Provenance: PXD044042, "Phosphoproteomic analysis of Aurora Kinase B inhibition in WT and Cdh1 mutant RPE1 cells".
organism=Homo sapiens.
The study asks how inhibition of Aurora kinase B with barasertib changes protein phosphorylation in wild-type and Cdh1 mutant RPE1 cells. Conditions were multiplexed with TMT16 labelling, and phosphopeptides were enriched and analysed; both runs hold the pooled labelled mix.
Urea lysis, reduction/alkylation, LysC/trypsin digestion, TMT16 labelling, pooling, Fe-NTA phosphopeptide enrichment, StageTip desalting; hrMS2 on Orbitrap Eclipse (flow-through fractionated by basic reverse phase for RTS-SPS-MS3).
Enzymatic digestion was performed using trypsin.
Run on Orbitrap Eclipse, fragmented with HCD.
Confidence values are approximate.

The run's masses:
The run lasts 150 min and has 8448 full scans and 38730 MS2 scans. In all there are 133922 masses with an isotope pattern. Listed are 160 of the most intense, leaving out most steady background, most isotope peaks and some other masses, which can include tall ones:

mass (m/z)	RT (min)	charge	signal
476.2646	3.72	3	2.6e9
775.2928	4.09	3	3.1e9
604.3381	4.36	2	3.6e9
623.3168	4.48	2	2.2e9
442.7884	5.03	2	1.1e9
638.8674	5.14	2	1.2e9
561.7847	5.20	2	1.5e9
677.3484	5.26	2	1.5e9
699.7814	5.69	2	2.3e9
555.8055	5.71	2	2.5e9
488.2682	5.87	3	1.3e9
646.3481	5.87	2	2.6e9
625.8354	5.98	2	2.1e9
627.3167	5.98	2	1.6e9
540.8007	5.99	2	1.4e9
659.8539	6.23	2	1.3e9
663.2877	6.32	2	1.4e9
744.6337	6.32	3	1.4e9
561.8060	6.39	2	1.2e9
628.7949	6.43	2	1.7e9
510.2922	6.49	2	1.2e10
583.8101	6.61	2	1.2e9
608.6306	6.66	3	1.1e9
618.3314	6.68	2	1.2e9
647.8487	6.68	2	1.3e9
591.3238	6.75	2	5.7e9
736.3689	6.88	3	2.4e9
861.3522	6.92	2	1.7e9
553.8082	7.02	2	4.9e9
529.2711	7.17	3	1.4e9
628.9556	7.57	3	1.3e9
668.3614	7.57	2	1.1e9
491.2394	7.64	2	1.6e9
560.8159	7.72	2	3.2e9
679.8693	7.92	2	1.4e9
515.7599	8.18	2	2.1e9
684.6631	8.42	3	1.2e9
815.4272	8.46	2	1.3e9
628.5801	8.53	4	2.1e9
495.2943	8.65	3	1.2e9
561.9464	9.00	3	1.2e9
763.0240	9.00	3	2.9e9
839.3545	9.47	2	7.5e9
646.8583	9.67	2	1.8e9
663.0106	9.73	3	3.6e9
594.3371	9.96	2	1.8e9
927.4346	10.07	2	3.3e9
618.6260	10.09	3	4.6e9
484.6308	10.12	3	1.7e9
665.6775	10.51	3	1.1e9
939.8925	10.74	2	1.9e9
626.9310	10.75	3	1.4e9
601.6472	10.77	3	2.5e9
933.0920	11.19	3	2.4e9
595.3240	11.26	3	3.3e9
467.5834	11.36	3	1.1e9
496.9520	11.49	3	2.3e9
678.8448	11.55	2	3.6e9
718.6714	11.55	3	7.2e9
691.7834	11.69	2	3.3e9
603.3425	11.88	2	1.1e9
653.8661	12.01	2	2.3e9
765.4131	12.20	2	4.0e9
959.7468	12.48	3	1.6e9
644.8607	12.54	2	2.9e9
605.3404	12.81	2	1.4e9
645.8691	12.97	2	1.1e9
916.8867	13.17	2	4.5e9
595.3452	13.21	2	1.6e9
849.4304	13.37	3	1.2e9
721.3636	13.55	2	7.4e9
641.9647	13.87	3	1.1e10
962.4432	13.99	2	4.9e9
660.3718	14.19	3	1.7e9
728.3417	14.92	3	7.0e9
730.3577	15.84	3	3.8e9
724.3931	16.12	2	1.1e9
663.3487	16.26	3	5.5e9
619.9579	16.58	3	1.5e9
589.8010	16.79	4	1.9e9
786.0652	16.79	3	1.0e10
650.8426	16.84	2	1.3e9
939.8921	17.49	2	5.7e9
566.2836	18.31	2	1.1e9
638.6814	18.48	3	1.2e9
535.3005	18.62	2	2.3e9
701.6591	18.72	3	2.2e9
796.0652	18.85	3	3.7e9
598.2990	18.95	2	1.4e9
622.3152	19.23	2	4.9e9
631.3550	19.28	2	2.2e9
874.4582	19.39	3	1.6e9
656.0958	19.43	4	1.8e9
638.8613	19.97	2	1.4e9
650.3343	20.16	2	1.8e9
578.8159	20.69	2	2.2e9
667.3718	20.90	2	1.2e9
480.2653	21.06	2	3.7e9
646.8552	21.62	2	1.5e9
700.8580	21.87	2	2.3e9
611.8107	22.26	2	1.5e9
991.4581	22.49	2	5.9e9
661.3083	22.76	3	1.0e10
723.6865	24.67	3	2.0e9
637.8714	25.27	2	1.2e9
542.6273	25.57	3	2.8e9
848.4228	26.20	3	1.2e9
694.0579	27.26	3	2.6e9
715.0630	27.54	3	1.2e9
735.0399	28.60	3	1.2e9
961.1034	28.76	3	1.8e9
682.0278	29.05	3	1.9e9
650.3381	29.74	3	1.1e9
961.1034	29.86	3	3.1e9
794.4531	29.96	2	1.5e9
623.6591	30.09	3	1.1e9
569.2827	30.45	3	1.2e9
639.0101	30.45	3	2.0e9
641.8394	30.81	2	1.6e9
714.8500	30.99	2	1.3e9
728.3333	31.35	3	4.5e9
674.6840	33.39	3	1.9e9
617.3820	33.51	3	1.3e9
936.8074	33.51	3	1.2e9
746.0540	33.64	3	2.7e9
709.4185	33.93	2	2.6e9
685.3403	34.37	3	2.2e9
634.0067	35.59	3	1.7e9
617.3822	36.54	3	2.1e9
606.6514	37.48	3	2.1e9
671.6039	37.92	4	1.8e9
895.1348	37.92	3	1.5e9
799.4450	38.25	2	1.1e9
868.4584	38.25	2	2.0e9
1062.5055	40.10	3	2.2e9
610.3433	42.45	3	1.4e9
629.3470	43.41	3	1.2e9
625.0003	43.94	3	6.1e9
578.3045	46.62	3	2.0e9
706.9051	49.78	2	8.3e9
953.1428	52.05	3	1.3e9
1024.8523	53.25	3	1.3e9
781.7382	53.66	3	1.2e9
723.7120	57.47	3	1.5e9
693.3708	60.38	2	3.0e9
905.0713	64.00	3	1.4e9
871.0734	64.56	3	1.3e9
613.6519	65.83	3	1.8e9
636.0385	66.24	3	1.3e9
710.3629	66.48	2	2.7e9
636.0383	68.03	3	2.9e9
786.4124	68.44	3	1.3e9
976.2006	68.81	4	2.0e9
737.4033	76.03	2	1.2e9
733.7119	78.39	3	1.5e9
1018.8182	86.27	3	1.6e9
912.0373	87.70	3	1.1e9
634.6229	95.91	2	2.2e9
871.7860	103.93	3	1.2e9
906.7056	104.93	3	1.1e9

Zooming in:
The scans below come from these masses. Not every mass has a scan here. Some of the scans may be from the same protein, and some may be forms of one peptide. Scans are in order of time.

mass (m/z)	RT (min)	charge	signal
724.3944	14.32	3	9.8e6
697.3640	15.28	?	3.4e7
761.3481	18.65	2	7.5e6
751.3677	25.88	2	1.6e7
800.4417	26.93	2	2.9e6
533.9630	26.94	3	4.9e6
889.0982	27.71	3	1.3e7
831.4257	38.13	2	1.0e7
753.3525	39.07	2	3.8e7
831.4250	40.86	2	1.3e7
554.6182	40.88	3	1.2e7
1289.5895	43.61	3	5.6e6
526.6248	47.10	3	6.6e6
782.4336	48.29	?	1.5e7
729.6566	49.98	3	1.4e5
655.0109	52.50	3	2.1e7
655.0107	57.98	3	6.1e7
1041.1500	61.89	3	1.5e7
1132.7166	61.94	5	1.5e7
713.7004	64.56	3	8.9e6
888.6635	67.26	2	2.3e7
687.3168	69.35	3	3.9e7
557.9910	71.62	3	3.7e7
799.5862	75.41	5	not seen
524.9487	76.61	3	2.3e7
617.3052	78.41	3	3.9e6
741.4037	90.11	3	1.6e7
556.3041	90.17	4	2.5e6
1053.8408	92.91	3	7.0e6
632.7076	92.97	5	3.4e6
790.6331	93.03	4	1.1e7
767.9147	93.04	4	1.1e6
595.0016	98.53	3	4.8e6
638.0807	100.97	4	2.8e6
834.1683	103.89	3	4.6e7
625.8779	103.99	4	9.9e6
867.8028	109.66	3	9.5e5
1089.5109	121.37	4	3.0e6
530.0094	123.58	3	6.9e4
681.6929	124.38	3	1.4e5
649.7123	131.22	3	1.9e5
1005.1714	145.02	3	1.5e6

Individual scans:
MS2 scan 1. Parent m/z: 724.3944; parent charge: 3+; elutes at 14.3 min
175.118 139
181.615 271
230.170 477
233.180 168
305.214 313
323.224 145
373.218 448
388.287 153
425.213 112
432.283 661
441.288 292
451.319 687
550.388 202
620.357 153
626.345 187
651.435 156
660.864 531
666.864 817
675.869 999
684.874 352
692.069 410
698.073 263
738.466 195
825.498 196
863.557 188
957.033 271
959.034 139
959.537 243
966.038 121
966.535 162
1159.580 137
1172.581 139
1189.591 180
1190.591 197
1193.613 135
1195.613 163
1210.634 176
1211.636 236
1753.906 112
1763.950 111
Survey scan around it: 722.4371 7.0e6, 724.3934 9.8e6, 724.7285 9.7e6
Labelled peaks:
451.319	y(1)
432.283	b(3)-H3PO4²⁺
305.214	tag ion
1211.636	y(8) iso1
550.388	y(2)
825.498	y(5)
738.466	y(4)
863.557	b(3)-H3PO4
1210.634	y(8)
651.435	y(3)
1193.613	y(8)-NH3
Peptide: (+304.21)-K(+304.21)GS(+79.97)PC(+57.02)QSSTVK(+304.21) [99%]
From: Unconventional myosin-IXa (MYO9A, B2RTY4)

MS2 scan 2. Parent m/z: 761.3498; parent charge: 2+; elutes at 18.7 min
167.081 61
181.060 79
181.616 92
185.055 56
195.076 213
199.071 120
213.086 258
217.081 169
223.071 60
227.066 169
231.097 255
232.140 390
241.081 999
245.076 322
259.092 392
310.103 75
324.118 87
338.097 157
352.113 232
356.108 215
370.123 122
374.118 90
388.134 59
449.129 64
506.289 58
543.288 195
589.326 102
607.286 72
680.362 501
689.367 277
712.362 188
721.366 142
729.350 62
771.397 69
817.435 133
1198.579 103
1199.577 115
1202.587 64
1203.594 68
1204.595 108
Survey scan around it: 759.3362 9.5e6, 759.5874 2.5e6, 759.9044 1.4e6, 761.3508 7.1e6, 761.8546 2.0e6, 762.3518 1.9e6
Labelled peaks:
232.140	y(2)
543.288	y(5)-CH4SO
712.362	precursor-H3PO4²⁺
817.435	b(5)-H3PO4
589.326	b(3)-H3PO4
607.286	y(5)
771.397	y(7)-CH4SO
729.350	precursor-CH4SO²⁺
506.289	b(2)
Peptide: (+304.21)-SNT(+79.97)LDIM(+15.99)DGR [80%]; else (+304.21)-S(+79.97)NTLDIM(+15.99)DGR [10%]
Localization is not certain.
From: Protein furry homolog-like (FRYL, O94915)

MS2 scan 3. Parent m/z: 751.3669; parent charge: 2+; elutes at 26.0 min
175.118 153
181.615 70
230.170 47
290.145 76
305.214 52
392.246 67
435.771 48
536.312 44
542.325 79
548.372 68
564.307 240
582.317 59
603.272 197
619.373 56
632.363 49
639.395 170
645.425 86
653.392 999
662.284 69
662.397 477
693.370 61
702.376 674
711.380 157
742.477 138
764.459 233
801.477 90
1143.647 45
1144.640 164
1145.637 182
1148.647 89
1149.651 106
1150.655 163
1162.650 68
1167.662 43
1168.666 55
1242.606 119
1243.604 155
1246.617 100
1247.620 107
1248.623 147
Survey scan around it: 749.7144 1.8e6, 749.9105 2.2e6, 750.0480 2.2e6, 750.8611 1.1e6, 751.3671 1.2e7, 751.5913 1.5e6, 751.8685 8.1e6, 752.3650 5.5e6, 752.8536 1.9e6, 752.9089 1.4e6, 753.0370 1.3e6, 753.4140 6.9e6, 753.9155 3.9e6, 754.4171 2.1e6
Labelled peaks:
702.376	precursor-H3PO4²⁺
603.272	y(5)
175.118	y(1)
801.477	b(6)-H3PO4
290.145	y(2)
392.246	b(1)
619.373	b(4)
305.214	tag ion
Peptide: (+304.21)-SLGGIS(+79.97)PSEDR [99%]
From: Unconventional myosin-IXa (MYO9A, B2RTY4)

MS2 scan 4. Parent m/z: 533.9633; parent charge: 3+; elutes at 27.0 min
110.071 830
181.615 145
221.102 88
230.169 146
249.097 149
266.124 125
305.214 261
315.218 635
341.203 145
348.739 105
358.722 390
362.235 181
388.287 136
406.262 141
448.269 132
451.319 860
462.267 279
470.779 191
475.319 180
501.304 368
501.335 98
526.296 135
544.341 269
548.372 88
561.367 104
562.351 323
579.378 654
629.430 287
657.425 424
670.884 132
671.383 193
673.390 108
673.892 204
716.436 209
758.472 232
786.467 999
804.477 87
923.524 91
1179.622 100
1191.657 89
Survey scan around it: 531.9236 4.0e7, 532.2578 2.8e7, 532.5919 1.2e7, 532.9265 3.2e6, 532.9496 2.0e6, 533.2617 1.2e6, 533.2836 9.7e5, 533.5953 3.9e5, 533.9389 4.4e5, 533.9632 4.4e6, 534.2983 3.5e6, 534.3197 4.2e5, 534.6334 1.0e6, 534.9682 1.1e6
Labelled peaks:
786.467	b(5)-H3PO4
451.319	y(1)
110.071	immonium H
579.378	y(2)
657.425	b(4)-H3PO4
358.722	y(3)²⁺
501.304	precursor-H3PO4³⁺
562.351	y(2)-NH3
462.267	b(6)-H3PO4²⁺
544.341	b(3)-H3PO4
305.214	tag ion
716.436	y(3)
470.779	y(5)-H2O²⁺
362.235	b(1)
475.319	b(2)
526.296	b(7)-H3PO4²⁺
266.124	int HQ
561.367	y(2)-H2O
923.524	b(6)-H3PO4
Peptide: (+304.21)-GLS(+79.97)LEHQK(+304.21) [99%]
From: Protein MTSS 2 (MTSS2, Q765P7)

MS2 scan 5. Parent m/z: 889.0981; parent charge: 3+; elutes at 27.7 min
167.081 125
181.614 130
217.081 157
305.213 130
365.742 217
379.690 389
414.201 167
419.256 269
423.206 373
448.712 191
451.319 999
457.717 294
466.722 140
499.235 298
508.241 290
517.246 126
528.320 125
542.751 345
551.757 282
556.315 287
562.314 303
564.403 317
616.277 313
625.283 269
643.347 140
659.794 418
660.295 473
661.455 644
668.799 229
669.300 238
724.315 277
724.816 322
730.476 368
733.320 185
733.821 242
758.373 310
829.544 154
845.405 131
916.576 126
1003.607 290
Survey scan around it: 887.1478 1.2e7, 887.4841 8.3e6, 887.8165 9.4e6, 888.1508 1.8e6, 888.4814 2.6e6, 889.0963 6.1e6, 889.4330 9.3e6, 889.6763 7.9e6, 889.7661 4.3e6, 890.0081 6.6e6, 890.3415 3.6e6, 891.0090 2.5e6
Labelled peaks:
451.319	y(1)
661.455	y(3)
660.295	b(10)-H2O²⁺ iso1
659.794	b(10)-H2O²⁺
379.690	b(4)²⁺
423.206	b(5)²⁺
730.476	y(4)-H3PO4
724.816	b(11)-H2O²⁺ iso1
564.403	y(2)
616.277	b(9)-H2O²⁺
758.373	b(4)
457.717	b(6)-H2O²⁺
1003.607	y(7)-H3PO4
508.241	b(7)-H2O²⁺
556.315	b(2)
551.757	b(8)-H2O²⁺
724.315	b(11)-H2O²⁺
419.256	b(1)
625.283	b(9)²⁺
733.821	b(11)²⁺ iso1
669.300	b(10)²⁺ iso1
668.799	b(10)²⁺
365.742	y(4)-H3PO4²⁺
733.320	b(11)²⁺
414.201	b(5)-H2O²⁺
217.081	int SE
829.544	y(5)-H3PO4
466.722	b(6)²⁺
643.347	b(3)
845.405	b(5)
305.213	tag ion
517.246	b(7)²⁺
916.576	y(6)-H3PO4
528.320	a(2)
Peptide: (+304.21)-NHSDSSTSESEVSSVS(+79.97)PLK(+304.21) [99%]
From: Serine/threonine-protein phosphatase 4 regulatory subunit 2 (PPP4R2, Q9NY27)

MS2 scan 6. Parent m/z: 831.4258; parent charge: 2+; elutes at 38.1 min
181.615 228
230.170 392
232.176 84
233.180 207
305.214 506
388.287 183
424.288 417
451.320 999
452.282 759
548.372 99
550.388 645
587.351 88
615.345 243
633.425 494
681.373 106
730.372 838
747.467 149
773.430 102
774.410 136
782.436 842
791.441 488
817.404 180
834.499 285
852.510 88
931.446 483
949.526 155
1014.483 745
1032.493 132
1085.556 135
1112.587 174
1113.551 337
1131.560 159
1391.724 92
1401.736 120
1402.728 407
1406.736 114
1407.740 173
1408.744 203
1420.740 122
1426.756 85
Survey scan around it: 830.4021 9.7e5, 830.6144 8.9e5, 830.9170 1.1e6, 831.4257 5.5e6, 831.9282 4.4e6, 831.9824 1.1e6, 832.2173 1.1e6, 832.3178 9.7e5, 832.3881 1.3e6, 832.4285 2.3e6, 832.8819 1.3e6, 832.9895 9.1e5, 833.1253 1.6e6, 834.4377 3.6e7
Labelled peaks:
451.320	y(1)
782.436	precursor-H3PO4²⁺
730.372	b(3)
452.282	b(1)
1014.483	b(6)-H3PO4
550.388	y(2)
305.214	tag ion
633.425	y(3)-H3PO4
931.446	b(5)
424.288	a(1)
1113.551	b(7)-H3PO4
834.499	y(5)-H3PO4
615.345	b(2)
817.404	b(4)
1112.587	y(7)-H3PO4
949.526	y(6)-H3PO4
747.467	y(4)-H3PO4
587.351	a(2)
Peptide: (+304.21)-FYDSNT(+79.97)VK(+304.21) [99%]
From: Serine/threonine-protein kinase PAK 2 (PAK2, Q13177)

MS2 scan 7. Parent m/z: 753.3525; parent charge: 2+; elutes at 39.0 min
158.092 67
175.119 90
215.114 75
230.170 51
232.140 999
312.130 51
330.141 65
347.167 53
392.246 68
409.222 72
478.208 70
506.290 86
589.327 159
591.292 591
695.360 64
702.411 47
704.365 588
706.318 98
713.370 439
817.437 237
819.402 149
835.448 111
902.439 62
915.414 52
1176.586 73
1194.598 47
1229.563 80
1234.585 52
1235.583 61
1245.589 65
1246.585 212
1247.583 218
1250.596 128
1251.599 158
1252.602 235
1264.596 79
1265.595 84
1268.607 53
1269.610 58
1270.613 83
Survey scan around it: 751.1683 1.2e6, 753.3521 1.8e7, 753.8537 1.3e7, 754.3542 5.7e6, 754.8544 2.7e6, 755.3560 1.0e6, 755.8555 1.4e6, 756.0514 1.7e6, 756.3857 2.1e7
Labelled peaks:
232.140	y(2)
591.292	y(5)
704.365	precursor-H3PO4²⁺
817.437	b(5)-H3PO4
589.327	b(3)-H3PO4
819.402	y(7)
706.318	y(6)
175.119	y(1)
506.290	b(2)
215.114	y(2)-NH3
1176.586	b(8)-H3PO4
478.208	y(4)
392.246	b(1)
158.092	y(1)-NH3
330.141	y(3)-NH3
902.439	y(8)-H3PO4
347.167	y(3)
915.414	b(5)
702.411	b(4)-H3PO4
Peptide: (+304.21)-SNT(+79.97)LDIMDGR [99%]
From: Protein furry homolog-like (FRYL, O94915)

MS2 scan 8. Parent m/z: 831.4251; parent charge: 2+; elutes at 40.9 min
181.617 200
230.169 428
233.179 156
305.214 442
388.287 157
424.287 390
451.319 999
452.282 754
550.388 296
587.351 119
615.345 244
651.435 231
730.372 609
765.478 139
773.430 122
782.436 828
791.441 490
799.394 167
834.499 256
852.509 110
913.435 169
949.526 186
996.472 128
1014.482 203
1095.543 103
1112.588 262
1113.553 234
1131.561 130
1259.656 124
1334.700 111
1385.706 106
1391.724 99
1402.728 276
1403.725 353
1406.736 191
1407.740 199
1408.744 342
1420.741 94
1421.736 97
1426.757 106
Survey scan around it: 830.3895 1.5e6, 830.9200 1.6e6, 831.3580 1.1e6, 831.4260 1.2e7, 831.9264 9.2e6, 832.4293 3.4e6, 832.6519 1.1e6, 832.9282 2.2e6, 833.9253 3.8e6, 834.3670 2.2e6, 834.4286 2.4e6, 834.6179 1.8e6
Same precursor as scan 6, but 3 min later. A modification may sit on another residue here, which would move the fragments between the two sites. Shared peaks include that scan's b(1), b(2), b(3), y(1) and y(2).
Labelled peaks:
451.319	y(1)
782.436	precursor-H3PO4²⁺
452.282	b(1)
730.372	b(3)
305.214	tag ion
424.287	a(1)
550.388	y(2)
1112.588	y(7)-H3PO4
834.499	y(5)-H3PO4
615.345	b(2)
1113.553	b(7)-H3PO4
651.435	y(3)
1014.482	b(6)-H3PO4
949.526	y(6)-H3PO4
913.435	b(5)-H3PO4
799.394	b(4)-H3PO4
765.478	y(4)
587.351	a(2)
Peptide: (+304.21)-FYDS(+79.97)NTVK(+304.21) [99%]
From: Serine/threonine-protein kinase PAK 2 (PAK2, Q13177)

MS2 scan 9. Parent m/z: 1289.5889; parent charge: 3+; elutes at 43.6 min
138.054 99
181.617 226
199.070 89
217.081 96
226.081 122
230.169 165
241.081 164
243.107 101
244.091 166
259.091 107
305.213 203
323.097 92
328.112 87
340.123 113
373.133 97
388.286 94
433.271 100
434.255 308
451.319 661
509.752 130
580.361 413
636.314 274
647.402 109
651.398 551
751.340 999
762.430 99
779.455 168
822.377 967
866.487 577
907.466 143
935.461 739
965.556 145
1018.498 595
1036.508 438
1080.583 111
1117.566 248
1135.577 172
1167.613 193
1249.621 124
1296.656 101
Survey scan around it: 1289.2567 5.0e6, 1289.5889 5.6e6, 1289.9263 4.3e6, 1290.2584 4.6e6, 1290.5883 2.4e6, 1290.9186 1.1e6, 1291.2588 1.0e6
Labelled peaks:
751.340	b(4)
822.377	b(5)
935.461	b(6)
451.319	y(1)
1018.498	b(7)-H2O
866.487	y(5)
651.398	y(3)
1036.508	b(7)
580.361	y(2)
434.255	b(1)
636.314	b(3)
1117.566	b(8)-H2O
305.213	tag ion
1167.613	y(8)
1135.577	b(8)
779.455	y(4)
244.091	int NE
241.081	int EE-H2O
965.556	y(6)
907.466	a(6)
1249.621	b(9)
226.081	int NE-H2O
1080.583	y(7)
259.091	int EE
243.107	int NQ
1296.656	y(9)
762.430	y(4)-NH3
373.133	int NEE
217.081	int SE
199.070	int SE-H2O
Peptide: (+304.21)-ESDDALTVNEETSEENNQMEESDVSQAEK(+304.21) selected as M+1 [95%]
From: Serine/threonine-protein phosphatase 4 regulatory subunit 2 (PPP4R2, Q9NY27)

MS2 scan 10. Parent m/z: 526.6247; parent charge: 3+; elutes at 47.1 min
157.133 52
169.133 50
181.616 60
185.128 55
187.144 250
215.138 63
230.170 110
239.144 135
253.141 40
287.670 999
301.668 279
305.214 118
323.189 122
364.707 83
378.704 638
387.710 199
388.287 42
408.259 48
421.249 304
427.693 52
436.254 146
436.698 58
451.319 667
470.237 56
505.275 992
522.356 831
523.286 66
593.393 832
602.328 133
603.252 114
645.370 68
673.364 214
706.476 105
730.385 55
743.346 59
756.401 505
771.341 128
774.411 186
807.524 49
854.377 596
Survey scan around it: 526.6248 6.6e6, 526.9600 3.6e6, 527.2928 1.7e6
Labelled peaks:
505.275	b(2)-H3PO4
593.393	y(3)
522.356	y(2)
451.319	y(1)
854.377	b(5)-H2O
187.144	int TI-CO
673.364	b(4)-H3PO4
774.411	b(5)-H3PO4
436.254	b(1)
602.328	b(3)-H3PO4
771.341	b(4)
305.214	tag ion
603.252	b(2)
706.476	y(4)
215.138	int TI
743.346	a(4)
185.128	int IA
157.133	int IA-CO
807.524	y(5)
408.259	a(1)
Peptide: (+304.21)-MS(+79.97)PATIAAK(+304.21) [99%]
From: Protein MTSS 2 (MTSS2, Q765P7)

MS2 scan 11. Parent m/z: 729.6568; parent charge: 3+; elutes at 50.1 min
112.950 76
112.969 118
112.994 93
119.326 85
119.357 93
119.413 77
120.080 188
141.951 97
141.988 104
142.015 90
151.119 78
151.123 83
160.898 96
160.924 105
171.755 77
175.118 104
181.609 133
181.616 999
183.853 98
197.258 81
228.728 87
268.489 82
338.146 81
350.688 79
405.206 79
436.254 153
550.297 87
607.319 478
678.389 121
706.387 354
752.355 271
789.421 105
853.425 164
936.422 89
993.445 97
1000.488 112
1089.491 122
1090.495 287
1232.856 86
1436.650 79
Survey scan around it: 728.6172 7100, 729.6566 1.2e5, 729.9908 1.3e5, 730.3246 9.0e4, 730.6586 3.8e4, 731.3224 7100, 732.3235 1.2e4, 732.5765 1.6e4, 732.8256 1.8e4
Labelled peaks:
607.319	b(3)
706.387	b(4)
752.355	y(6)
120.080	immonium F
853.425	b(5)
436.254	b(1)
1089.491	y(10)-H3PO4
678.389	a(4)
1000.488	b(6)
789.421	b(5)-CH4SO
175.118	y(1)
550.297	b(2)
405.206	y(3)
Peptide: (+304.21)-MNGVM(+15.99)FPGNS(+79.97)PSYTER [99%]
From: Serine/threonine-protein phosphatase 4 regulatory subunit 2 (PPP4R2, Q9NY27)

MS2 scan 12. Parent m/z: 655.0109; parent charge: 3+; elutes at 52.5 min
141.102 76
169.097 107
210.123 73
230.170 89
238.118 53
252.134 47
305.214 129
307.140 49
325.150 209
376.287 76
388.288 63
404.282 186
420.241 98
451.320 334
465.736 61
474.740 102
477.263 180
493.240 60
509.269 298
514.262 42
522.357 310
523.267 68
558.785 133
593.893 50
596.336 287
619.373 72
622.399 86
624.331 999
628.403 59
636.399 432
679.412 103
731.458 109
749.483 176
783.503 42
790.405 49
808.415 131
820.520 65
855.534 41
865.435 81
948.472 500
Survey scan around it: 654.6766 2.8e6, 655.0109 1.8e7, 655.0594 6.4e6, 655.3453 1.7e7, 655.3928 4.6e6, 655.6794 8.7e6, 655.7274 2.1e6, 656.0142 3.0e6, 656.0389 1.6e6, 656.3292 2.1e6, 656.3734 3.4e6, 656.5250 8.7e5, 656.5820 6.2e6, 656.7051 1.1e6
Labelled peaks:
624.331	b(3)
948.472	b(7)-H3PO4
636.399	y(3)
451.320	y(1)
522.357	y(2)
596.336	a(3)
477.263	b(2)
749.483	y(4)
808.415	b(5)
305.214	tag ion
169.097	int PA
420.241	b(1)
865.435	b(6)
141.102	int PA-CO
619.373	y(3)-NH3
820.520	y(5)
790.405	b(5)-H2O
Peptide: (+304.21)-DGFPSGT(+79.97)PALNAK(+304.21) [99%]
From: Serine/threonine-protein kinase PAK 2 (PAK2, Q13177)

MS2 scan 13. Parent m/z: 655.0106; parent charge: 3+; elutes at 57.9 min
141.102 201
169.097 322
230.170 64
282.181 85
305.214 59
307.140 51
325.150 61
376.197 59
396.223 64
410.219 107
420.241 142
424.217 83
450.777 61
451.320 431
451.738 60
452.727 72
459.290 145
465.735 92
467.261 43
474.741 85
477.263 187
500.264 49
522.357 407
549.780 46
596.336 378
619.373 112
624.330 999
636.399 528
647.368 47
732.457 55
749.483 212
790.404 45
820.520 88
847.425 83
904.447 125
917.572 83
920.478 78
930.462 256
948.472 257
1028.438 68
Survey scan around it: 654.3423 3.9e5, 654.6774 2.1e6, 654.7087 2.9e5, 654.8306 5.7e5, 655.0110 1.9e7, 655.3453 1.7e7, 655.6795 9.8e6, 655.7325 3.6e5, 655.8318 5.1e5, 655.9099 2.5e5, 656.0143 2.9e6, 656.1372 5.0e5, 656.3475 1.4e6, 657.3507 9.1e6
Same precursor as scan 12, but 5 min later. A modification may sit on another residue here, which would move the fragments between the two sites. Recurring here: scan 12's b(1), b(2), b(3), y(1), y(2), y(3), y(4) and y(5).
Labelled peaks:
624.330	b(3)
636.399	y(3)
451.320	y(1)
522.357	y(2)
596.336	a(3)
169.097	int PA
948.472	b(7)-H3PO4
749.483	y(4)
141.102	int PA-CO
477.263	b(2)
459.290	y(6)²⁺
420.241	b(1)
619.373	y(3)-NH3
820.520	y(5)
282.181	int PAL
847.425	b(6)-H3PO4
917.572	y(6)
1028.438	b(7)-H2O
396.223	int PALN
450.777	y(6)-NH3²⁺
305.214	tag ion
732.457	y(4)-NH3
790.404	b(5)-H3PO4
467.261	int PALNA
Peptide: (+304.21)-DGFPS(+79.97)GTPALNAK(+304.21) [98%]
From: Serine/threonine-protein kinase PAK 2 (PAK2, Q13177)

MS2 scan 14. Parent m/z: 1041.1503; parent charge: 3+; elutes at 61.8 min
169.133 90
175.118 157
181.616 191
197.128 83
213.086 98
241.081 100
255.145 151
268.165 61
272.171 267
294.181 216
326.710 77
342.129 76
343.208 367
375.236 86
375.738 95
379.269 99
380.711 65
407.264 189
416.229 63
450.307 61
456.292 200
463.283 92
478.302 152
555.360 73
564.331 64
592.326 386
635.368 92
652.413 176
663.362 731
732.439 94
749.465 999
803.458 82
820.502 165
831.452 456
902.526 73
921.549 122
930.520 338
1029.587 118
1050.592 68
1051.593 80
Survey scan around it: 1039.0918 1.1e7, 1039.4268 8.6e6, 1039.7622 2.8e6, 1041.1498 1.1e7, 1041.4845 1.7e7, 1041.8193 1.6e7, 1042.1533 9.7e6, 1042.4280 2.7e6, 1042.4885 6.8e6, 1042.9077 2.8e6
Labelled peaks:
749.465	y(7)
663.362	b(4)
831.452	b(6)
592.326	b(3)
343.208	y(3)
930.520	b(7)
272.171	y(2)
294.181	int PPV
456.292	y(4)
407.264	int PPVI
652.413	y(6)
820.502	y(8)
175.118	y(1)
478.302	int PPVIA
255.145	y(2)-NH3
921.549	y(9)
1029.587	b(8)
732.439	y(7)-NH3
635.368	a(4)
463.283	b(2)
169.133	int PV-CO
375.236	y(7)²⁺
197.128	int PV
803.458	a(6)
1051.593	y(10) iso1
326.710	y(6)²⁺
555.360	y(5)
902.526	a(7)
1050.592	y(10)
564.331	a(3)
268.165	int PAV
Peptide: (+304.21)-GTEAPAVVT(+79.97)EEEDDDEETAPPVIAPR [99%]
From: Serine/threonine-protein kinase PAK 2 (PAK2, Q13177)

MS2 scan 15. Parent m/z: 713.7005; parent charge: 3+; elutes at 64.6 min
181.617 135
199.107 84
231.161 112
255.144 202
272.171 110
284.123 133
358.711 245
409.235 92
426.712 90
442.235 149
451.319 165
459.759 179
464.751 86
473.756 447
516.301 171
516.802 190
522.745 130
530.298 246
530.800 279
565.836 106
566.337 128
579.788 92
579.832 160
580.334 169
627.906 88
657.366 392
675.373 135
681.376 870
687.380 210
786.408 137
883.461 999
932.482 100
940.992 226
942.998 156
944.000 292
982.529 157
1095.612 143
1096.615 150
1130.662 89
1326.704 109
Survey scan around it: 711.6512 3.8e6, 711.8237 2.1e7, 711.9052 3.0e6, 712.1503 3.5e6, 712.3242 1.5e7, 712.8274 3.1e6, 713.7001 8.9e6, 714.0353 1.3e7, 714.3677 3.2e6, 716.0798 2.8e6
Labelled peaks:
883.461	y(8)
473.756	b(5)-H3PO4²⁺
657.366	y(6)
530.800	b(6)-H3PO4²⁺ iso1
530.298	b(6)-H3PO4²⁺
358.711	b(3)-H3PO4²⁺
255.144	y(2)-NH3
580.334	b(7)-H3PO4²⁺ iso1
579.832	b(7)-H3PO4²⁺
982.529	y(9)
1096.615	y(10) iso1
442.235	y(8)²⁺
1095.612	y(10)
786.408	y(7)
284.123	int PEG
522.745	b(5)²⁺
231.161	b(1)²⁺
272.171	y(2)
409.235	b(4)-H3PO4²⁺
Peptide: (+304.21)-RWS(+79.97)TELVPEGLQSPR [95%]
From: Unconventional myosin-IXa (MYO9A, B2RTY4)

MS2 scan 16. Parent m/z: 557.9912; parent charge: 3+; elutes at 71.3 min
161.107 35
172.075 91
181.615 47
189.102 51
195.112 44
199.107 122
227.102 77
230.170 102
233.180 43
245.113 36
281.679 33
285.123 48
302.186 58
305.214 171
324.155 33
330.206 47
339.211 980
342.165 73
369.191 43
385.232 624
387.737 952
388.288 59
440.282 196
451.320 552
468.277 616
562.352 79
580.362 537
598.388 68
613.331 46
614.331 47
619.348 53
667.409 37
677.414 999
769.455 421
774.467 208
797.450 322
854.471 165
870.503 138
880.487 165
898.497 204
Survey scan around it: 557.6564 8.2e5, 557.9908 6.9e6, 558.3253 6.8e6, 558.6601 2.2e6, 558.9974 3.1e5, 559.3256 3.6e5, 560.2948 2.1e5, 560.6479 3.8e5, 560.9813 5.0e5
Labelled peaks:
677.414	y(3)
339.211	y(3)²⁺
387.737	y(4)²⁺
468.277	b(1)
451.320	y(1)
580.362	y(2)
769.455	a(4)
797.450	b(4)
774.467	y(4)
898.497	b(5)
440.282	a(1)
305.214	tag ion
880.487	b(5)-H2O
870.503	a(5)
199.107	int TP
562.352	y(2)-H2O
227.102	int PE
330.206	y(3)-H2O²⁺
195.112	int PP
324.155	int PPE
281.679	y(2)-H2O²⁺
Peptide: (+304.21)-YLS(-18.01)FTPPEK(+304.21) [80%]; else (+304.21)-YLSFT(-18.01)PPEK(+304.21) [5%]
Localization is not certain.
From: Serine/threonine-protein kinase PAK 2 (PAK2, Q13177)

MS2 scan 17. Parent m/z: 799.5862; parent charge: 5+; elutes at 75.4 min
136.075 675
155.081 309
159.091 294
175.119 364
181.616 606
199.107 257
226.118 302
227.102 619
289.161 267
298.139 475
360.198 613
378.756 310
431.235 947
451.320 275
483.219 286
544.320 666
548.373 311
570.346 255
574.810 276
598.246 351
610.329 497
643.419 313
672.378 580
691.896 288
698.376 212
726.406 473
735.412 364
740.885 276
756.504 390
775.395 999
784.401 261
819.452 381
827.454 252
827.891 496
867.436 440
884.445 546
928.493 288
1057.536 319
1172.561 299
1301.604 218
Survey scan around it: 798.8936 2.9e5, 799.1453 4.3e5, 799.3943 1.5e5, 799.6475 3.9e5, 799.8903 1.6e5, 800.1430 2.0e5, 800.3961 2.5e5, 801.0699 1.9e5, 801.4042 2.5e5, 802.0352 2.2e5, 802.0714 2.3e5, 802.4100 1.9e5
Labelled peaks:
775.395	b(11)-H2O²⁺
431.235	y(4)
136.075	immonium Y
544.320	y(5)
227.102	int PE
360.198	y(3)
672.378	y(6)
610.329	b(8)-H2O²⁺
827.891	y(16)²⁺
298.139	int PEA
867.436	b(13)-H2O²⁺
756.504	b(4)-H3PO4
175.119	y(1)
735.412	b(11)-H3PO4²⁺
1057.536	y(9)
643.419	b(3)-H3PO4
378.756	b(4)-H3PO4²⁺
155.081	int PG
226.118	int PGA
1172.561	y(10)
159.091	immonium W
928.493	y(8)
691.896	b(10)-H3PO4²⁺
483.219	int PGAGAE
574.810	b(7)-H2O²⁺
740.885	b(10)²⁺
289.161	y(2)
784.401	b(11)²⁺
199.107	int PE-CO
570.346	b(8)-H3PO4²⁺
827.454	b(13)-H3PO4²⁺
1301.604	y(11)
Peptide: (+304.21)-RLS(+79.97)LPNTAWGSPSPEAAGYPGAGAEDEQQQLAANR [98%]
From: Protein MTSS 2 (MTSS2, Q765P7)

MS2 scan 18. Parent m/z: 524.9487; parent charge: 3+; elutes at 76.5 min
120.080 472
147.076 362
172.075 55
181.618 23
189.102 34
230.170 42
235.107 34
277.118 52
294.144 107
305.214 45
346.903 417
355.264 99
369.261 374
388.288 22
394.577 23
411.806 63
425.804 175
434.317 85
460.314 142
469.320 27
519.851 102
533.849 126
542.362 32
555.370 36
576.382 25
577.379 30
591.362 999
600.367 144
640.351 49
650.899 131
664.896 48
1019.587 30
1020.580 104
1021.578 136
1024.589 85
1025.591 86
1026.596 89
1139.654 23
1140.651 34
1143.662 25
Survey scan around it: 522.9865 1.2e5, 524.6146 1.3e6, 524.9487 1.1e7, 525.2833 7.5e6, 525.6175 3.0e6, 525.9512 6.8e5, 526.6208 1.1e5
Labelled peaks:
591.362	b(5)-H3PO4²⁺
120.080	immonium F
369.261	b(1)²⁺
147.076	y(1)
425.804	b(2)²⁺
460.314	b(3)-H3PO4²⁺
533.849	b(4)-H3PO4²⁺
294.144	y(2)
277.118	y(2)-NH3
640.351	b(5)²⁺
664.896	b(6)-H3PO4²⁺
305.214	tag ion
Peptide: (+304.21)-K(+304.21)LS(+79.97)FDFQ [99%]
From: Tryptophan--tRNA ligase, cytoplasmic (WARS1, P23381)

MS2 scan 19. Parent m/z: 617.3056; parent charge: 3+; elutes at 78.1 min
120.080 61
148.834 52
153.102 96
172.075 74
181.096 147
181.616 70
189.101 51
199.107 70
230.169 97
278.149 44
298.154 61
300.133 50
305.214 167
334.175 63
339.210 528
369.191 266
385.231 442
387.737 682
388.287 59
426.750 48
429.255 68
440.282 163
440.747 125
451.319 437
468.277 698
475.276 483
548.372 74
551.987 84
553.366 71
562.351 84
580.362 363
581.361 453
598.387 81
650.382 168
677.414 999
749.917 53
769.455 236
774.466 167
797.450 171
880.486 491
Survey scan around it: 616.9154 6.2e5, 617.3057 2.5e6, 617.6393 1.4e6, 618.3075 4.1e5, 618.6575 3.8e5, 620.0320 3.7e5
Labelled peaks:
677.414	y(3)
468.277	b(1)
387.737	y(4)²⁺
339.210	y(3)²⁺
581.361	b(2)
451.319	y(1)
580.362	y(2)
797.450	b(4)-H3PO4
650.382	b(3)-H3PO4
305.214	tag ion
774.466	y(4)
440.282	a(1)
562.351	y(2)-H2O
553.366	a(2)
429.255	y(5)-H3PO4²⁺
120.080	immonium F
Peptide: (+304.21)-YLS(+79.97)FT(+79.97)PPEK(+304.21) [99%]
From: Serine/threonine-protein kinase PAK 2 (PAK2, Q13177)

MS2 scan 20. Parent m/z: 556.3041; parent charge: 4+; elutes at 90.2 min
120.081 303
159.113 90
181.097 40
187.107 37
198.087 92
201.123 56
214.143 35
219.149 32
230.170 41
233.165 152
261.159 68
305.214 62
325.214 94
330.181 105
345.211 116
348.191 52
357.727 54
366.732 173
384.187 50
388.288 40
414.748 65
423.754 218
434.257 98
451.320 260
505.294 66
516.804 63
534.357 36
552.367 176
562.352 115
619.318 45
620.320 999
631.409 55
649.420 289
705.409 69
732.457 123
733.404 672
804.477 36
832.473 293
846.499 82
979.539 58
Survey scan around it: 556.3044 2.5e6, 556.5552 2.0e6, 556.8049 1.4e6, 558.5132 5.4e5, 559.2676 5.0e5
Labelled peaks:
620.320	b(3)
733.404	b(4)
120.081	immonium F
832.473	b(5)
649.420	y(3)
451.320	y(1)
423.754	y(5)-H3PO4²⁺
552.367	y(2)
366.732	y(4)-H3PO4²⁺
233.165	int FI-CO
732.457	y(4)-H3PO4
330.181	int FIS-H2O
434.257	b(1)
325.214	y(3)²⁺
159.113	int SV-CO
846.499	y(5)-H3PO4
705.409	a(4)
261.159	int FI
505.294	b(2)
516.804	y(7)-H3PO4²⁺
305.214	tag ion
979.539	b(6)
201.123	int IS
631.409	y(3)-H2O
348.191	int FIS
187.107	int SV
534.357	y(2)-H2O
804.477	a(5)
Peptide: (+304.21)-EADLVFISVNT(+79.97)PTK(+304.21) [99%]
From: UDP-glucose 6-dehydrogenase (UGDH, O60701)

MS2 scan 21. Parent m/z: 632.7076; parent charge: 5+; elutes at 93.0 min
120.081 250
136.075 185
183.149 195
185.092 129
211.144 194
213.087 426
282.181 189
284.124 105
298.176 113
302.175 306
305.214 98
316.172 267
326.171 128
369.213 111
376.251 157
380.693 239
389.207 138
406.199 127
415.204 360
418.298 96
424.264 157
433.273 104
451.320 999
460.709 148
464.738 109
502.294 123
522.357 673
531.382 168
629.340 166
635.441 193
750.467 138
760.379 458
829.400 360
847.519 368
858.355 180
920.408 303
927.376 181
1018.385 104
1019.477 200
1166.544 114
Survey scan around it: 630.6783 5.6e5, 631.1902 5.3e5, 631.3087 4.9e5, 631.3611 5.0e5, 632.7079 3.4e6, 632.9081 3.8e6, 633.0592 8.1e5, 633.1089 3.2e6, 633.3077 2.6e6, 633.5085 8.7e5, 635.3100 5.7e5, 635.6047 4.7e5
Labelled peaks:
451.320	y(1)
522.357	y(2)
760.379	b(5)-H3PO4
213.087	int PD
847.519	y(5)
920.408	b(6)-H3PO4
120.081	immonium F
1019.477	b(7)-H3PO4
183.149	int PL-CO
211.144	int PL
635.441	y(3)
282.181	int PLA
136.075	immonium Y
858.355	b(5)
376.251	b(1)
424.264	y(5)²⁺
750.467	y(4)
185.092	int SP
326.171	int PDL
502.294	b(3)-H3PO4
1166.544	b(8)-H3PO4
298.176	int SPL
369.213	int ASPL
284.124	int APD
1018.385	b(6)
433.273	b(2)
305.214	tag ion
Peptide: (+304.21)-AGS(+79.97)EEC(+57.02)VFYTDETASPLAPDLAK(+304.21) [99%]
From: Protein MTSS 2 (MTSS2, Q765P7)

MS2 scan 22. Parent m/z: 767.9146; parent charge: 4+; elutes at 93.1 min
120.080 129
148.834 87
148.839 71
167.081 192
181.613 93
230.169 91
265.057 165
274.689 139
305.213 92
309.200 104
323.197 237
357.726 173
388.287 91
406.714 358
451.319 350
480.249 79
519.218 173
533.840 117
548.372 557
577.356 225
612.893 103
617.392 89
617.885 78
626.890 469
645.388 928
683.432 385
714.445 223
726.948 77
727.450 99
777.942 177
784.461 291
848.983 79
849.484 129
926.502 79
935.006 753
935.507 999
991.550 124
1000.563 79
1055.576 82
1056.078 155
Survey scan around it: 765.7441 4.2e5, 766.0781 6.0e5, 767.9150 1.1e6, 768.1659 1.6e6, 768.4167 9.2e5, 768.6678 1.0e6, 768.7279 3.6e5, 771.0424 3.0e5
Labelled peaks:
935.507	b(12)²⁺ iso1
935.006	b(12)²⁺
548.372	y(2)
626.890	b(6)²⁺
683.432	b(7)²⁺
406.714	y(4)²⁺
451.319	y(1)
784.461	b(9)²⁺
577.356	b(5)²⁺
714.445	y(4)-H3PO4
357.726	y(4)-H3PO4²⁺
265.057	int PS(+79.97)
1056.078	b(14)²⁺ iso1
274.689	y(2)²⁺
849.484	b(10)²⁺ iso1
120.080	immonium F
991.550	b(13)²⁺
533.840	b(4)²⁺
309.200	y(3)-H3PO4²⁺
727.450	b(8)²⁺ iso1
305.213	tag ion
617.392	y(3)-H3PO4
1055.576	b(14)²⁺
480.249	y(5)²⁺
848.983	b(10)²⁺
926.502	b(12)-NH3²⁺
617.885	b(6)-H2O²⁺
726.948	b(8)²⁺
Peptide: (+304.21)-SK(+304.21)LESVISDEGDLQFPS(+79.97)PK(+304.21) [99%]
From: Unconventional myosin-IXa (MYO9A, B2RTY4)

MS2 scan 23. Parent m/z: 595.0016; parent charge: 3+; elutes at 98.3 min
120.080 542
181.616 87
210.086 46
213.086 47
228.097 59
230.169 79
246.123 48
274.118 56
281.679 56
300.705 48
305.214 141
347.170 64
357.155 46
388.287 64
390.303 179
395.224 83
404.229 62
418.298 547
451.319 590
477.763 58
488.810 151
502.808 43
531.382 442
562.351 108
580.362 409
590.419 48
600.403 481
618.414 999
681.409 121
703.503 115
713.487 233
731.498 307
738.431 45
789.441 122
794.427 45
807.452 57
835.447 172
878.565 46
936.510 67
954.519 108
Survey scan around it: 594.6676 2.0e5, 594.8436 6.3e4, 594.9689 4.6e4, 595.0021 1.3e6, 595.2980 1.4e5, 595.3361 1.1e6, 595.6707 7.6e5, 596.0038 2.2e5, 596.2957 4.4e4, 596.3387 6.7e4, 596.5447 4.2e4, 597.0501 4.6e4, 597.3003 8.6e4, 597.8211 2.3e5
Labelled peaks:
618.414	b(3)
451.319	y(1)
418.298	b(1)
120.080	immonium F
600.403	b(3)-H2O
531.382	b(2)
580.362	y(2)
731.498	b(4)
713.487	b(4)-H2O
390.303	a(1)
305.214	tag ion
681.409	y(3)
703.503	a(4)
562.351	y(2)-H2O
954.519	y(6)-H3PO4
404.229	y(5)-H3PO4²⁺
477.763	y(6)-H3PO4²⁺
807.452	y(5)-H3PO4
281.679	y(2)-H2O²⁺
590.419	a(3)
878.565	b(5)
738.431	y(4)
Peptide: (+304.21)-IISIFS(+79.97)GTEK(+304.21) [99%]
From: Serine/threonine-protein kinase PAK 2 (PAK2, Q13177)

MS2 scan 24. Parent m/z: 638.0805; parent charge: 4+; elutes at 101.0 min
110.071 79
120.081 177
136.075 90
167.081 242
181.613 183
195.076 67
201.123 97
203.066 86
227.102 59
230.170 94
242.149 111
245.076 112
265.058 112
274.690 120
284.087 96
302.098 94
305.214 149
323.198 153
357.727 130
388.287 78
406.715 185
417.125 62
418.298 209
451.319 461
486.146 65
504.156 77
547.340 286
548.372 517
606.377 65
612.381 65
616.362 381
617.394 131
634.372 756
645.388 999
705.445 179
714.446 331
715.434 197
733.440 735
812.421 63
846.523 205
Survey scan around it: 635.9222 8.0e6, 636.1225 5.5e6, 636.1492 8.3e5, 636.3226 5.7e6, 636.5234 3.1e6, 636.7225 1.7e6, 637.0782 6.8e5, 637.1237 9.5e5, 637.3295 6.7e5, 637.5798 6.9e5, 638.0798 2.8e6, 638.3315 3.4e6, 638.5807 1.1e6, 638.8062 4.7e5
Relative to scan 22, the neutral mass is about 519.34 Da lighter. Shared peaks include that scan's y(1), y(2), y(2)²⁺ and y(4)²⁺.
Labelled peaks:
634.372	b(3)
733.440	b(4)
548.372	y(2)
451.319	y(1)
616.362	b(3)-H2O
714.446	y(4)-H3PO4
547.340	b(2)
418.298	b(1)
846.523	b(5)
715.434	b(4)-H2O
406.715	y(4)²⁺
705.445	a(4)
120.081	immonium F
305.214	tag ion
617.394	y(3)-H3PO4
357.727	y(4)-H3PO4²⁺
274.690	y(2)²⁺
245.076	int DE
265.058	int PS(+79.97)
242.149	int LQ
201.123	int IS
284.087	int DEG-H2O
302.098	int DEG
203.066	int SD
606.377	a(3)
812.421	y(4)
417.125	int DEGD
Peptide: (+304.21)-LESVISDEGDLQFPS(+79.97)PK(+304.21) [99%]
From: Unconventional myosin-IXa (MYO9A, B2RTY4)

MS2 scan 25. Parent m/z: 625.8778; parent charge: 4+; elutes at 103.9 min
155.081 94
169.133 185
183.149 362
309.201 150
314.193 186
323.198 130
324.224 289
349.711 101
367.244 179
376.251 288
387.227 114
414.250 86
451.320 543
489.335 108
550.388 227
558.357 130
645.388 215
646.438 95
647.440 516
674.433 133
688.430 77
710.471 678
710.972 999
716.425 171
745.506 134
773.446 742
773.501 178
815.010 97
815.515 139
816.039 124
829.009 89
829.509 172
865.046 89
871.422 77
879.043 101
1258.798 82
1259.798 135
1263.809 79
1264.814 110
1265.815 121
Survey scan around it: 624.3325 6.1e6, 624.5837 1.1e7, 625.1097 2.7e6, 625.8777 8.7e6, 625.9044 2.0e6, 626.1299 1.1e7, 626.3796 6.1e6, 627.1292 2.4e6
Labelled peaks:
710.972	y(10)²⁺ iso1
773.446	b(6)-H3PO4
710.471	y(10)²⁺
451.320	y(1)
647.440	y(3)
324.224	y(3)²⁺
376.251	b(1)
550.388	y(2)
645.388	b(4)-H3PO4
367.244	int PIR
829.509	b(14)-H3PO4²⁺ iso1
716.425	b(5)-H3PO4
674.433	int PIPIRP
558.357	b(3)-H3PO4
489.335	b(2)
155.081	int GP
829.009	b(14)-H3PO4²⁺
871.422	b(6)
Peptide: (+304.21)-ALS(+79.97)SAGPIPIRPPIVPVK(+304.21) [85%]; else (+304.21)-ALSS(+79.97)AGPIPIRPPIVPVK(+304.21) [15%]
Localization is not certain.
From: Protein MTSS 2 (MTSS2, Q765P7)

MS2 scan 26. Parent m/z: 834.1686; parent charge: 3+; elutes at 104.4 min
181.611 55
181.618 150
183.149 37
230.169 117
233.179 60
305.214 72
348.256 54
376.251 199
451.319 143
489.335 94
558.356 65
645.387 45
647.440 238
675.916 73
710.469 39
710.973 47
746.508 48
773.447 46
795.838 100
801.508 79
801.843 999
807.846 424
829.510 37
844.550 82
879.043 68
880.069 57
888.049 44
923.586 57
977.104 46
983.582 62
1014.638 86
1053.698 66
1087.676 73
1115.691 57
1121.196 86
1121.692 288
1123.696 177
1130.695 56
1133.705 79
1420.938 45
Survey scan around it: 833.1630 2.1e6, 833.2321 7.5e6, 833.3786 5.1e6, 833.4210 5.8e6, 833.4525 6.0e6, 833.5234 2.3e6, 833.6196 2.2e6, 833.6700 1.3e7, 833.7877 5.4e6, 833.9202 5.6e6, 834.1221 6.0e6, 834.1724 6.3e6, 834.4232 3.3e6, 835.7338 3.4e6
The same neutral mass as scan 25, in a different charge state and at about the same time. The peaks in common include scan 25's b(1), b(2), y(1), y(3) and y(10)²⁺.
Labelled peaks:
647.440	y(3)
376.251	b(1)
451.319	y(1)
489.335	b(2)
801.508	precursor-H3PO4³⁺
305.214	tag ion
1053.698	y(7)
558.356	b(3)-H3PO4
983.582	b(8)-H3PO4
348.256	a(1)
746.508	y(4)
710.973	y(10)²⁺ iso1
773.447	b(6)-H3PO4
645.387	b(4)-H3PO4
710.469	y(10)²⁺
Peptide: (+304.21)-ALS(+79.97)SAGPIPIRPPIVPVK(+304.21) [70%]; else (+304.21)-ALSS(+79.97)AGPIPIRPPIVPVK(+304.21) [25%]
Localization is not certain.
From: Protein MTSS 2 (MTSS2, Q765P7)

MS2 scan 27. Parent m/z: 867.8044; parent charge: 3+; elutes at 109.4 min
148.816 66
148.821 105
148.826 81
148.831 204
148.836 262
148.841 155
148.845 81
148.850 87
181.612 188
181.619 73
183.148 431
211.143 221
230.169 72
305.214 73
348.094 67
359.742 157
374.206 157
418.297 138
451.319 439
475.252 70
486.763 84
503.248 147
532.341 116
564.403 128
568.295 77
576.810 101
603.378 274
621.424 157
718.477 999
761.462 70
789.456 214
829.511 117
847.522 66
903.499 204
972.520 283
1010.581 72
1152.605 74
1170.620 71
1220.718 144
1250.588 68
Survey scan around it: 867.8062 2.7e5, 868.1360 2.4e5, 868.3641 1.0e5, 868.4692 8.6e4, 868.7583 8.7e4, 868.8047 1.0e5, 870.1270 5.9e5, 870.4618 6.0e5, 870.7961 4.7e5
Labelled peaks:
718.477	y(4)
451.319	y(1)
183.148	int LP-CO
972.520	b(6)-H3PO4
603.378	b(3)
211.143	int LP
789.456	b(4)
903.499	b(5)
374.206	int PIY
359.742	y(4)²⁺
621.424	y(3)
503.248	int PIYE
1220.718	y(8)
418.297	b(1)
564.403	y(2)
829.511	y(5)-H2O
532.341	b(2)
305.214	tag ion
1010.581	y(6)
1170.620	b(8)-H3PO4
761.462	a(4)
1250.588	b(8)-H2O
847.522	y(5)
Peptide: (+304.21)-INAWNS(+79.97)PTLPIYEPGLK(+304.21) [99%]
From: UDP-glucose 6-dehydrogenase (UGDH, O60701)

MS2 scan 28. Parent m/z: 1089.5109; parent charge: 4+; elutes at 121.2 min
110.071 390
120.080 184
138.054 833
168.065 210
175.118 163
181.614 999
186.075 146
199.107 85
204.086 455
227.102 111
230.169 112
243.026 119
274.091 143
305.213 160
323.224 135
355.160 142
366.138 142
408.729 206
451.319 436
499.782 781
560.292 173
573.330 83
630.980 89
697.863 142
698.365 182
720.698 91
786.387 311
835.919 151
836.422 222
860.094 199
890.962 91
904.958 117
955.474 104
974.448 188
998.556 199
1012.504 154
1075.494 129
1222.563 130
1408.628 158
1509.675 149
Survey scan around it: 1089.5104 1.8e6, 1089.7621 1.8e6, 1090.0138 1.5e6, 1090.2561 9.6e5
Labelled peaks:
499.782	b(6)-H3PO4²⁺
110.071	immonium H
786.387	y(6)
836.422	b(12)-H3PO4²⁺ iso1
408.729	b(4)²⁺
998.556	b(6)-H3PO4
974.448	y(8)
120.080	immonium F
698.365	b(10)-H3PO4²⁺ iso1
560.292	y(4)
175.118	y(1)
305.213	tag ion
1408.628	y(12)
835.919	b(12)-H3PO4²⁺
1509.675	y(13)
697.863	b(10)-H3PO4²⁺
355.160	int PEQ
1222.563	y(10)
1075.494	y(9)
573.330	b(2)-NH3
Peptide: (+304.21)-ERPEIS(+79.97)PPSDFEHTIHVGFDAVTGEFTGMPEQWAR selected as M+1 [90%]
From: Serine/threonine-protein kinase PAK 2 (PAK2, Q13177)

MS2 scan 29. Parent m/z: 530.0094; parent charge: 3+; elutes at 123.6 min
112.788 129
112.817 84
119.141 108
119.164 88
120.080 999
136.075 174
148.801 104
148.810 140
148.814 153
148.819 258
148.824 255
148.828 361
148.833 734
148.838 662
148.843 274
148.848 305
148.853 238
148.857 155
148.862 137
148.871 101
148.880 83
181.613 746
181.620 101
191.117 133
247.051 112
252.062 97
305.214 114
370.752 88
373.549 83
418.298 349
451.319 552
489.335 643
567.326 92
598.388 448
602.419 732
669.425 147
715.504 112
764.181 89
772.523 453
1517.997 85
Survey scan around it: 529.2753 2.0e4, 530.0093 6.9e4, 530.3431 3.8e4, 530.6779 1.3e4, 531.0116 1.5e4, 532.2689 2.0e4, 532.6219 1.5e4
Labelled peaks:
120.080	immonium F
602.419	b(3)
489.335	b(2)
451.319	y(1)
772.523	b(5)
598.388	y(2)
418.298	b(1)
669.425	y(3)
305.214	tag ion
715.504	b(4)
Peptide: (+304.21)-IAILGFAFK(+304.21) [99%]
From: UDP-glucose 6-dehydrogenase (UGDH, O60701)

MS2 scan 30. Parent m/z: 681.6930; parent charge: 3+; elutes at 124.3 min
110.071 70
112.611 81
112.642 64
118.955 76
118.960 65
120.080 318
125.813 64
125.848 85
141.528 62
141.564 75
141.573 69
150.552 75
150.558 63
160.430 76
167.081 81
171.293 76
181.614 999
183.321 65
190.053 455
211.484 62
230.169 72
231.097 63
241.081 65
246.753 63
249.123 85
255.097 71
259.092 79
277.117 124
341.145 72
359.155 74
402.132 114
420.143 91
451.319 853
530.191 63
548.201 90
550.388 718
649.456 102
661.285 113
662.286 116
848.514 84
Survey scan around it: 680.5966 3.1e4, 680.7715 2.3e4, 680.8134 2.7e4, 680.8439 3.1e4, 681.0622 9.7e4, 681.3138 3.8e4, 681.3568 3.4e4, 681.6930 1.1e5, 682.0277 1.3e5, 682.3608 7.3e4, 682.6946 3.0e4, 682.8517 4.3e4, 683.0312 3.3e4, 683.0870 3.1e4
Labelled peaks:
451.319	y(1)
550.388	y(2)
190.053	b(1)
120.080	immonium F
277.117	int FE
402.132	b(3)-H2O
661.285	b(5)
649.456	y(3)
420.143	b(3)
548.201	b(4)
249.123	int FE-CO
259.092	int EE
359.155	int ETQ
341.145	int ETQ-H2O
255.097	b(2)-CH4SO
241.081	int EE-H2O
530.191	b(4)-H2O
231.097	int ET
Peptide: (+42.01)-M(+15.99)ETQLQSIFEEVVK(+304.21) [99%]
From: Mediator of RNA polymerase II transcription subunit 23 (MED23, Q9ULK4)

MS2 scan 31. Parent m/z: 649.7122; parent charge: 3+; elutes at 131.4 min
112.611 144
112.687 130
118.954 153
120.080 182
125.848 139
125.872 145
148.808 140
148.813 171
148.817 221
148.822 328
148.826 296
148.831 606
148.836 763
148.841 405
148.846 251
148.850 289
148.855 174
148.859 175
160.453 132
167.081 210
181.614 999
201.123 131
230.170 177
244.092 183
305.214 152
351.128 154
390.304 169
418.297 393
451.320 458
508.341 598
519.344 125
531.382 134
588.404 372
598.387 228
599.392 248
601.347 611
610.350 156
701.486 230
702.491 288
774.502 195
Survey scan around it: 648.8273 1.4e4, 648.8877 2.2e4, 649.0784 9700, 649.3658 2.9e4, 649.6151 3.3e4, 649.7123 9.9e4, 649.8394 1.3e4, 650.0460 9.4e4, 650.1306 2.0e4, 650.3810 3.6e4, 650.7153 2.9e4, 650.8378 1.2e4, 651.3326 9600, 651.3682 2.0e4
Labelled peaks:
451.320	y(1)
418.297	b(1)
588.404	b(3)
701.486	b(4)
598.387	y(2)
120.080	immonium F
390.304	a(1)
305.214	tag ion
531.382	b(2)
Peptide: (+304.21)-IIGIPS(+79.97)PSSLFK(+304.21) [50%]; else (+304.21)-IIGIPSPSS(+79.97)LFK(+304.21) [15%]; else (+304.21)-IIGIPSPS(+79.97)SLFK(+304.21) [15%]
Localization is not certain.
From: Protein furry homolog-like (FRYL, O94915), if the peptide is right

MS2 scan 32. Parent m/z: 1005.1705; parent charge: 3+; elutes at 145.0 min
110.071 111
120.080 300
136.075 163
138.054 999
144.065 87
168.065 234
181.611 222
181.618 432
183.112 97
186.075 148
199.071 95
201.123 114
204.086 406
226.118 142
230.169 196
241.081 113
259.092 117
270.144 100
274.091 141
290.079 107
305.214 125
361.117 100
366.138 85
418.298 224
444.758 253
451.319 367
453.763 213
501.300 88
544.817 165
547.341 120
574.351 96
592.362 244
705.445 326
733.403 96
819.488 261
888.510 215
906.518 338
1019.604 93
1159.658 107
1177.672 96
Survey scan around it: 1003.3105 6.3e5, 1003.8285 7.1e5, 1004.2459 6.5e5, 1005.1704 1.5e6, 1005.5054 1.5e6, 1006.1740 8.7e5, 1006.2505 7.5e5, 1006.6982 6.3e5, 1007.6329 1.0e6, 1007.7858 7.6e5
Labelled peaks:
906.518	b(6)
705.445	b(4)
819.488	b(5)
592.362	b(3)
418.298	b(1)
888.510	b(6)-H2O
305.214	tag ion
1159.658	b(9)-H2O
361.117	int C(+57.02)EA
574.351	b(3)-H2O
1177.672	b(9)
1019.604	b(7)
Peptide: (+304.21)-ISSINSISALC(+57.02)EATGADVEEVATAIGM [90%]
From: UDP-glucose 6-dehydrogenase (UGDH, O60701)

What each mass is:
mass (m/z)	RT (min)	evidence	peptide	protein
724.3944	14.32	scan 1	(+304.21)-K(+304.21)GS(+79.97)PC(+57.02)QSSTVK(+304.21)	MYO9A
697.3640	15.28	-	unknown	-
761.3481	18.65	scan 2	(+304.21)-SNT(+79.97)LDIM(+15.99)DGR (site uncertain)	FRYL
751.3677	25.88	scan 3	(+304.21)-SLGGIS(+79.97)PSEDR	MYO9A
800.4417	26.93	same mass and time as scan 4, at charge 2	(+304.21)-GLS(+79.97)LEHQK(+304.21)	MTSS2
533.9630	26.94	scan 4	(+304.21)-GLS(+79.97)LEHQK(+304.21)	MTSS2
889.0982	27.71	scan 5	(+304.21)-NHSDSSTSESEVSSVS(+79.97)PLK(+304.21)	PPP4R2
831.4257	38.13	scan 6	(+304.21)-FYDSNT(+79.97)VK(+304.21)	PAK2
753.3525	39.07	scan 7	(+304.21)-SNT(+79.97)LDIMDGR	FRYL
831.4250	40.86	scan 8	(+304.21)-FYDS(+79.97)NTVK(+304.21)	PAK2
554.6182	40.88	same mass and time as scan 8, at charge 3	(+304.21)-FYDS(+79.97)NTVK(+304.21)	PAK2
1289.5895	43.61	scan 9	(+304.21)-ESDDALTVNEETSEENNQMEESDVSQAEK(+304.21) selected as M+1	PPP4R2
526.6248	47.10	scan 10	(+304.21)-MS(+79.97)PATIAAK(+304.21)	MTSS2
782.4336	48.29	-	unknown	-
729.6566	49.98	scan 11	(+304.21)-MNGVM(+15.99)FPGNS(+79.97)PSYTER	PPP4R2
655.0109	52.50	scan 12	(+304.21)-DGFPSGT(+79.97)PALNAK(+304.21)	PAK2
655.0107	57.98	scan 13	(+304.21)-DGFPS(+79.97)GTPALNAK(+304.21)	PAK2
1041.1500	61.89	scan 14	(+304.21)-GTEAPAVVT(+79.97)EEEDDDEETAPPVIAPR	PAK2
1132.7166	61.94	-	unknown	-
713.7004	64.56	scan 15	(+304.21)-RWS(+79.97)TELVPEGLQSPR	MYO9A
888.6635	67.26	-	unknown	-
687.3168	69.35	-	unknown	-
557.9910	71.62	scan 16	(+304.21)-YLS(-18.01)FTPPEK(+304.21) (site uncertain)	PAK2
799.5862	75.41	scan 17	(+304.21)-RLS(+79.97)LPNTAWGSPSPEAAGYPGAGAEDEQQQLAANR	MTSS2
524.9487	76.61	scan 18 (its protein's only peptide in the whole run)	(+304.21)-K(+304.21)LS(+79.97)FDFQ	WARS1 (rests on one peptide)
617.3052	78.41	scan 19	(+304.21)-YLS(+79.97)FT(+79.97)PPEK(+304.21)	PAK2
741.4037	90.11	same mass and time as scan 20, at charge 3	(+304.21)-EADLVFISVNT(+79.97)PTK(+304.21)	UGDH
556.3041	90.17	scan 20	(+304.21)-EADLVFISVNT(+79.97)PTK(+304.21)	UGDH
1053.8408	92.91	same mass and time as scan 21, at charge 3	(+304.21)-AGS(+79.97)EEC(+57.02)VFYTDETASPLAPDLAK(+304.21)	MTSS2
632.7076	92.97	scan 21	(+304.21)-AGS(+79.97)EEC(+57.02)VFYTDETASPLAPDLAK(+304.21)	MTSS2
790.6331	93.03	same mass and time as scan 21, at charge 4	(+304.21)-AGS(+79.97)EEC(+57.02)VFYTDETASPLAPDLAK(+304.21)	MTSS2
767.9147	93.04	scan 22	(+304.21)-SK(+304.21)LESVISDEGDLQFPS(+79.97)PK(+304.21)	MYO9A
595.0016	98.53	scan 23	(+304.21)-IISIFS(+79.97)GTEK(+304.21)	PAK2
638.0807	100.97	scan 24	(+304.21)-LESVISDEGDLQFPS(+79.97)PK(+304.21)	MYO9A
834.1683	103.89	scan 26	(+304.21)-ALS(+79.97)SAGPIPIRPPIVPVK(+304.21) (site uncertain)	MTSS2
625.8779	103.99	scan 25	(+304.21)-ALS(+79.97)SAGPIPIRPPIVPVK(+304.21) (site uncertain)	MTSS2
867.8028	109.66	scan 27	(+304.21)-INAWNS(+79.97)PTLPIYEPGLK(+304.21)	UGDH
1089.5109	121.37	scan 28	(+304.21)-ERPEIS(+79.97)PPSDFEHTIHVGFDAVTGEFTGMPEQWAR selected as M+1	PAK2
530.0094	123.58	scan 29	(+304.21)-IAILGFAFK(+304.21)	UGDH
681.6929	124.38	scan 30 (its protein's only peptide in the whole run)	(+42.01)-M(+15.99)ETQLQSIFEEVVK(+304.21)	MED23 (rests on one peptide)
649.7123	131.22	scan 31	(+304.21)-IIGIPS(+79.97)PSSLFK(+304.21) (only a guess)	FRYL, if the peptide is right
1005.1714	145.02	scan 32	(+304.21)-ISSINSISALC(+57.02)EATGADVEEVATAIGM	UGDH

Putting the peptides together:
- Scans 1, 3, 15, 22 and 24: 5 peptides of Unconventional myosin-IXa (MYO9A, B2RTY4). These scans cover residues 1294-1319, 1342-1360 and 1608-1618 of its 2548 residues.
- Scans 4, 10, 17, 21, 25 and 26: 5 peptides of Protein MTSS 2 (MTSS2, Q765P7). These scans cover residues 427-435, 454-461, 577-594, 610-632 and 637-671 of its 747 residues.
- Scans 5, 9 and 11: 3 peptides of Serine/threonine-protein phosphatase 4 regulatory subunit 2 (PPP4R2, Q9NY27). These scans cover residues 150-165, 211-229 and 328-356 of its 417 residues.
- Scans 6, 8, 12, 13, 14, 16, 19, 23 and 28: 6 peptides of Serine/threonine-protein kinase PAK 2 (PAK2, Q13177). These scans cover residues 53-62, 70-104, 129-136 and 139-186 of its 524 residues.
- Scans 20, 27, 29 and 32: 4 peptides of UDP-glucose 6-dehydrogenase (UGDH, O60701). These scans cover residues 42-58, 81-94, 231-257 and 331-339 of its 494 residues.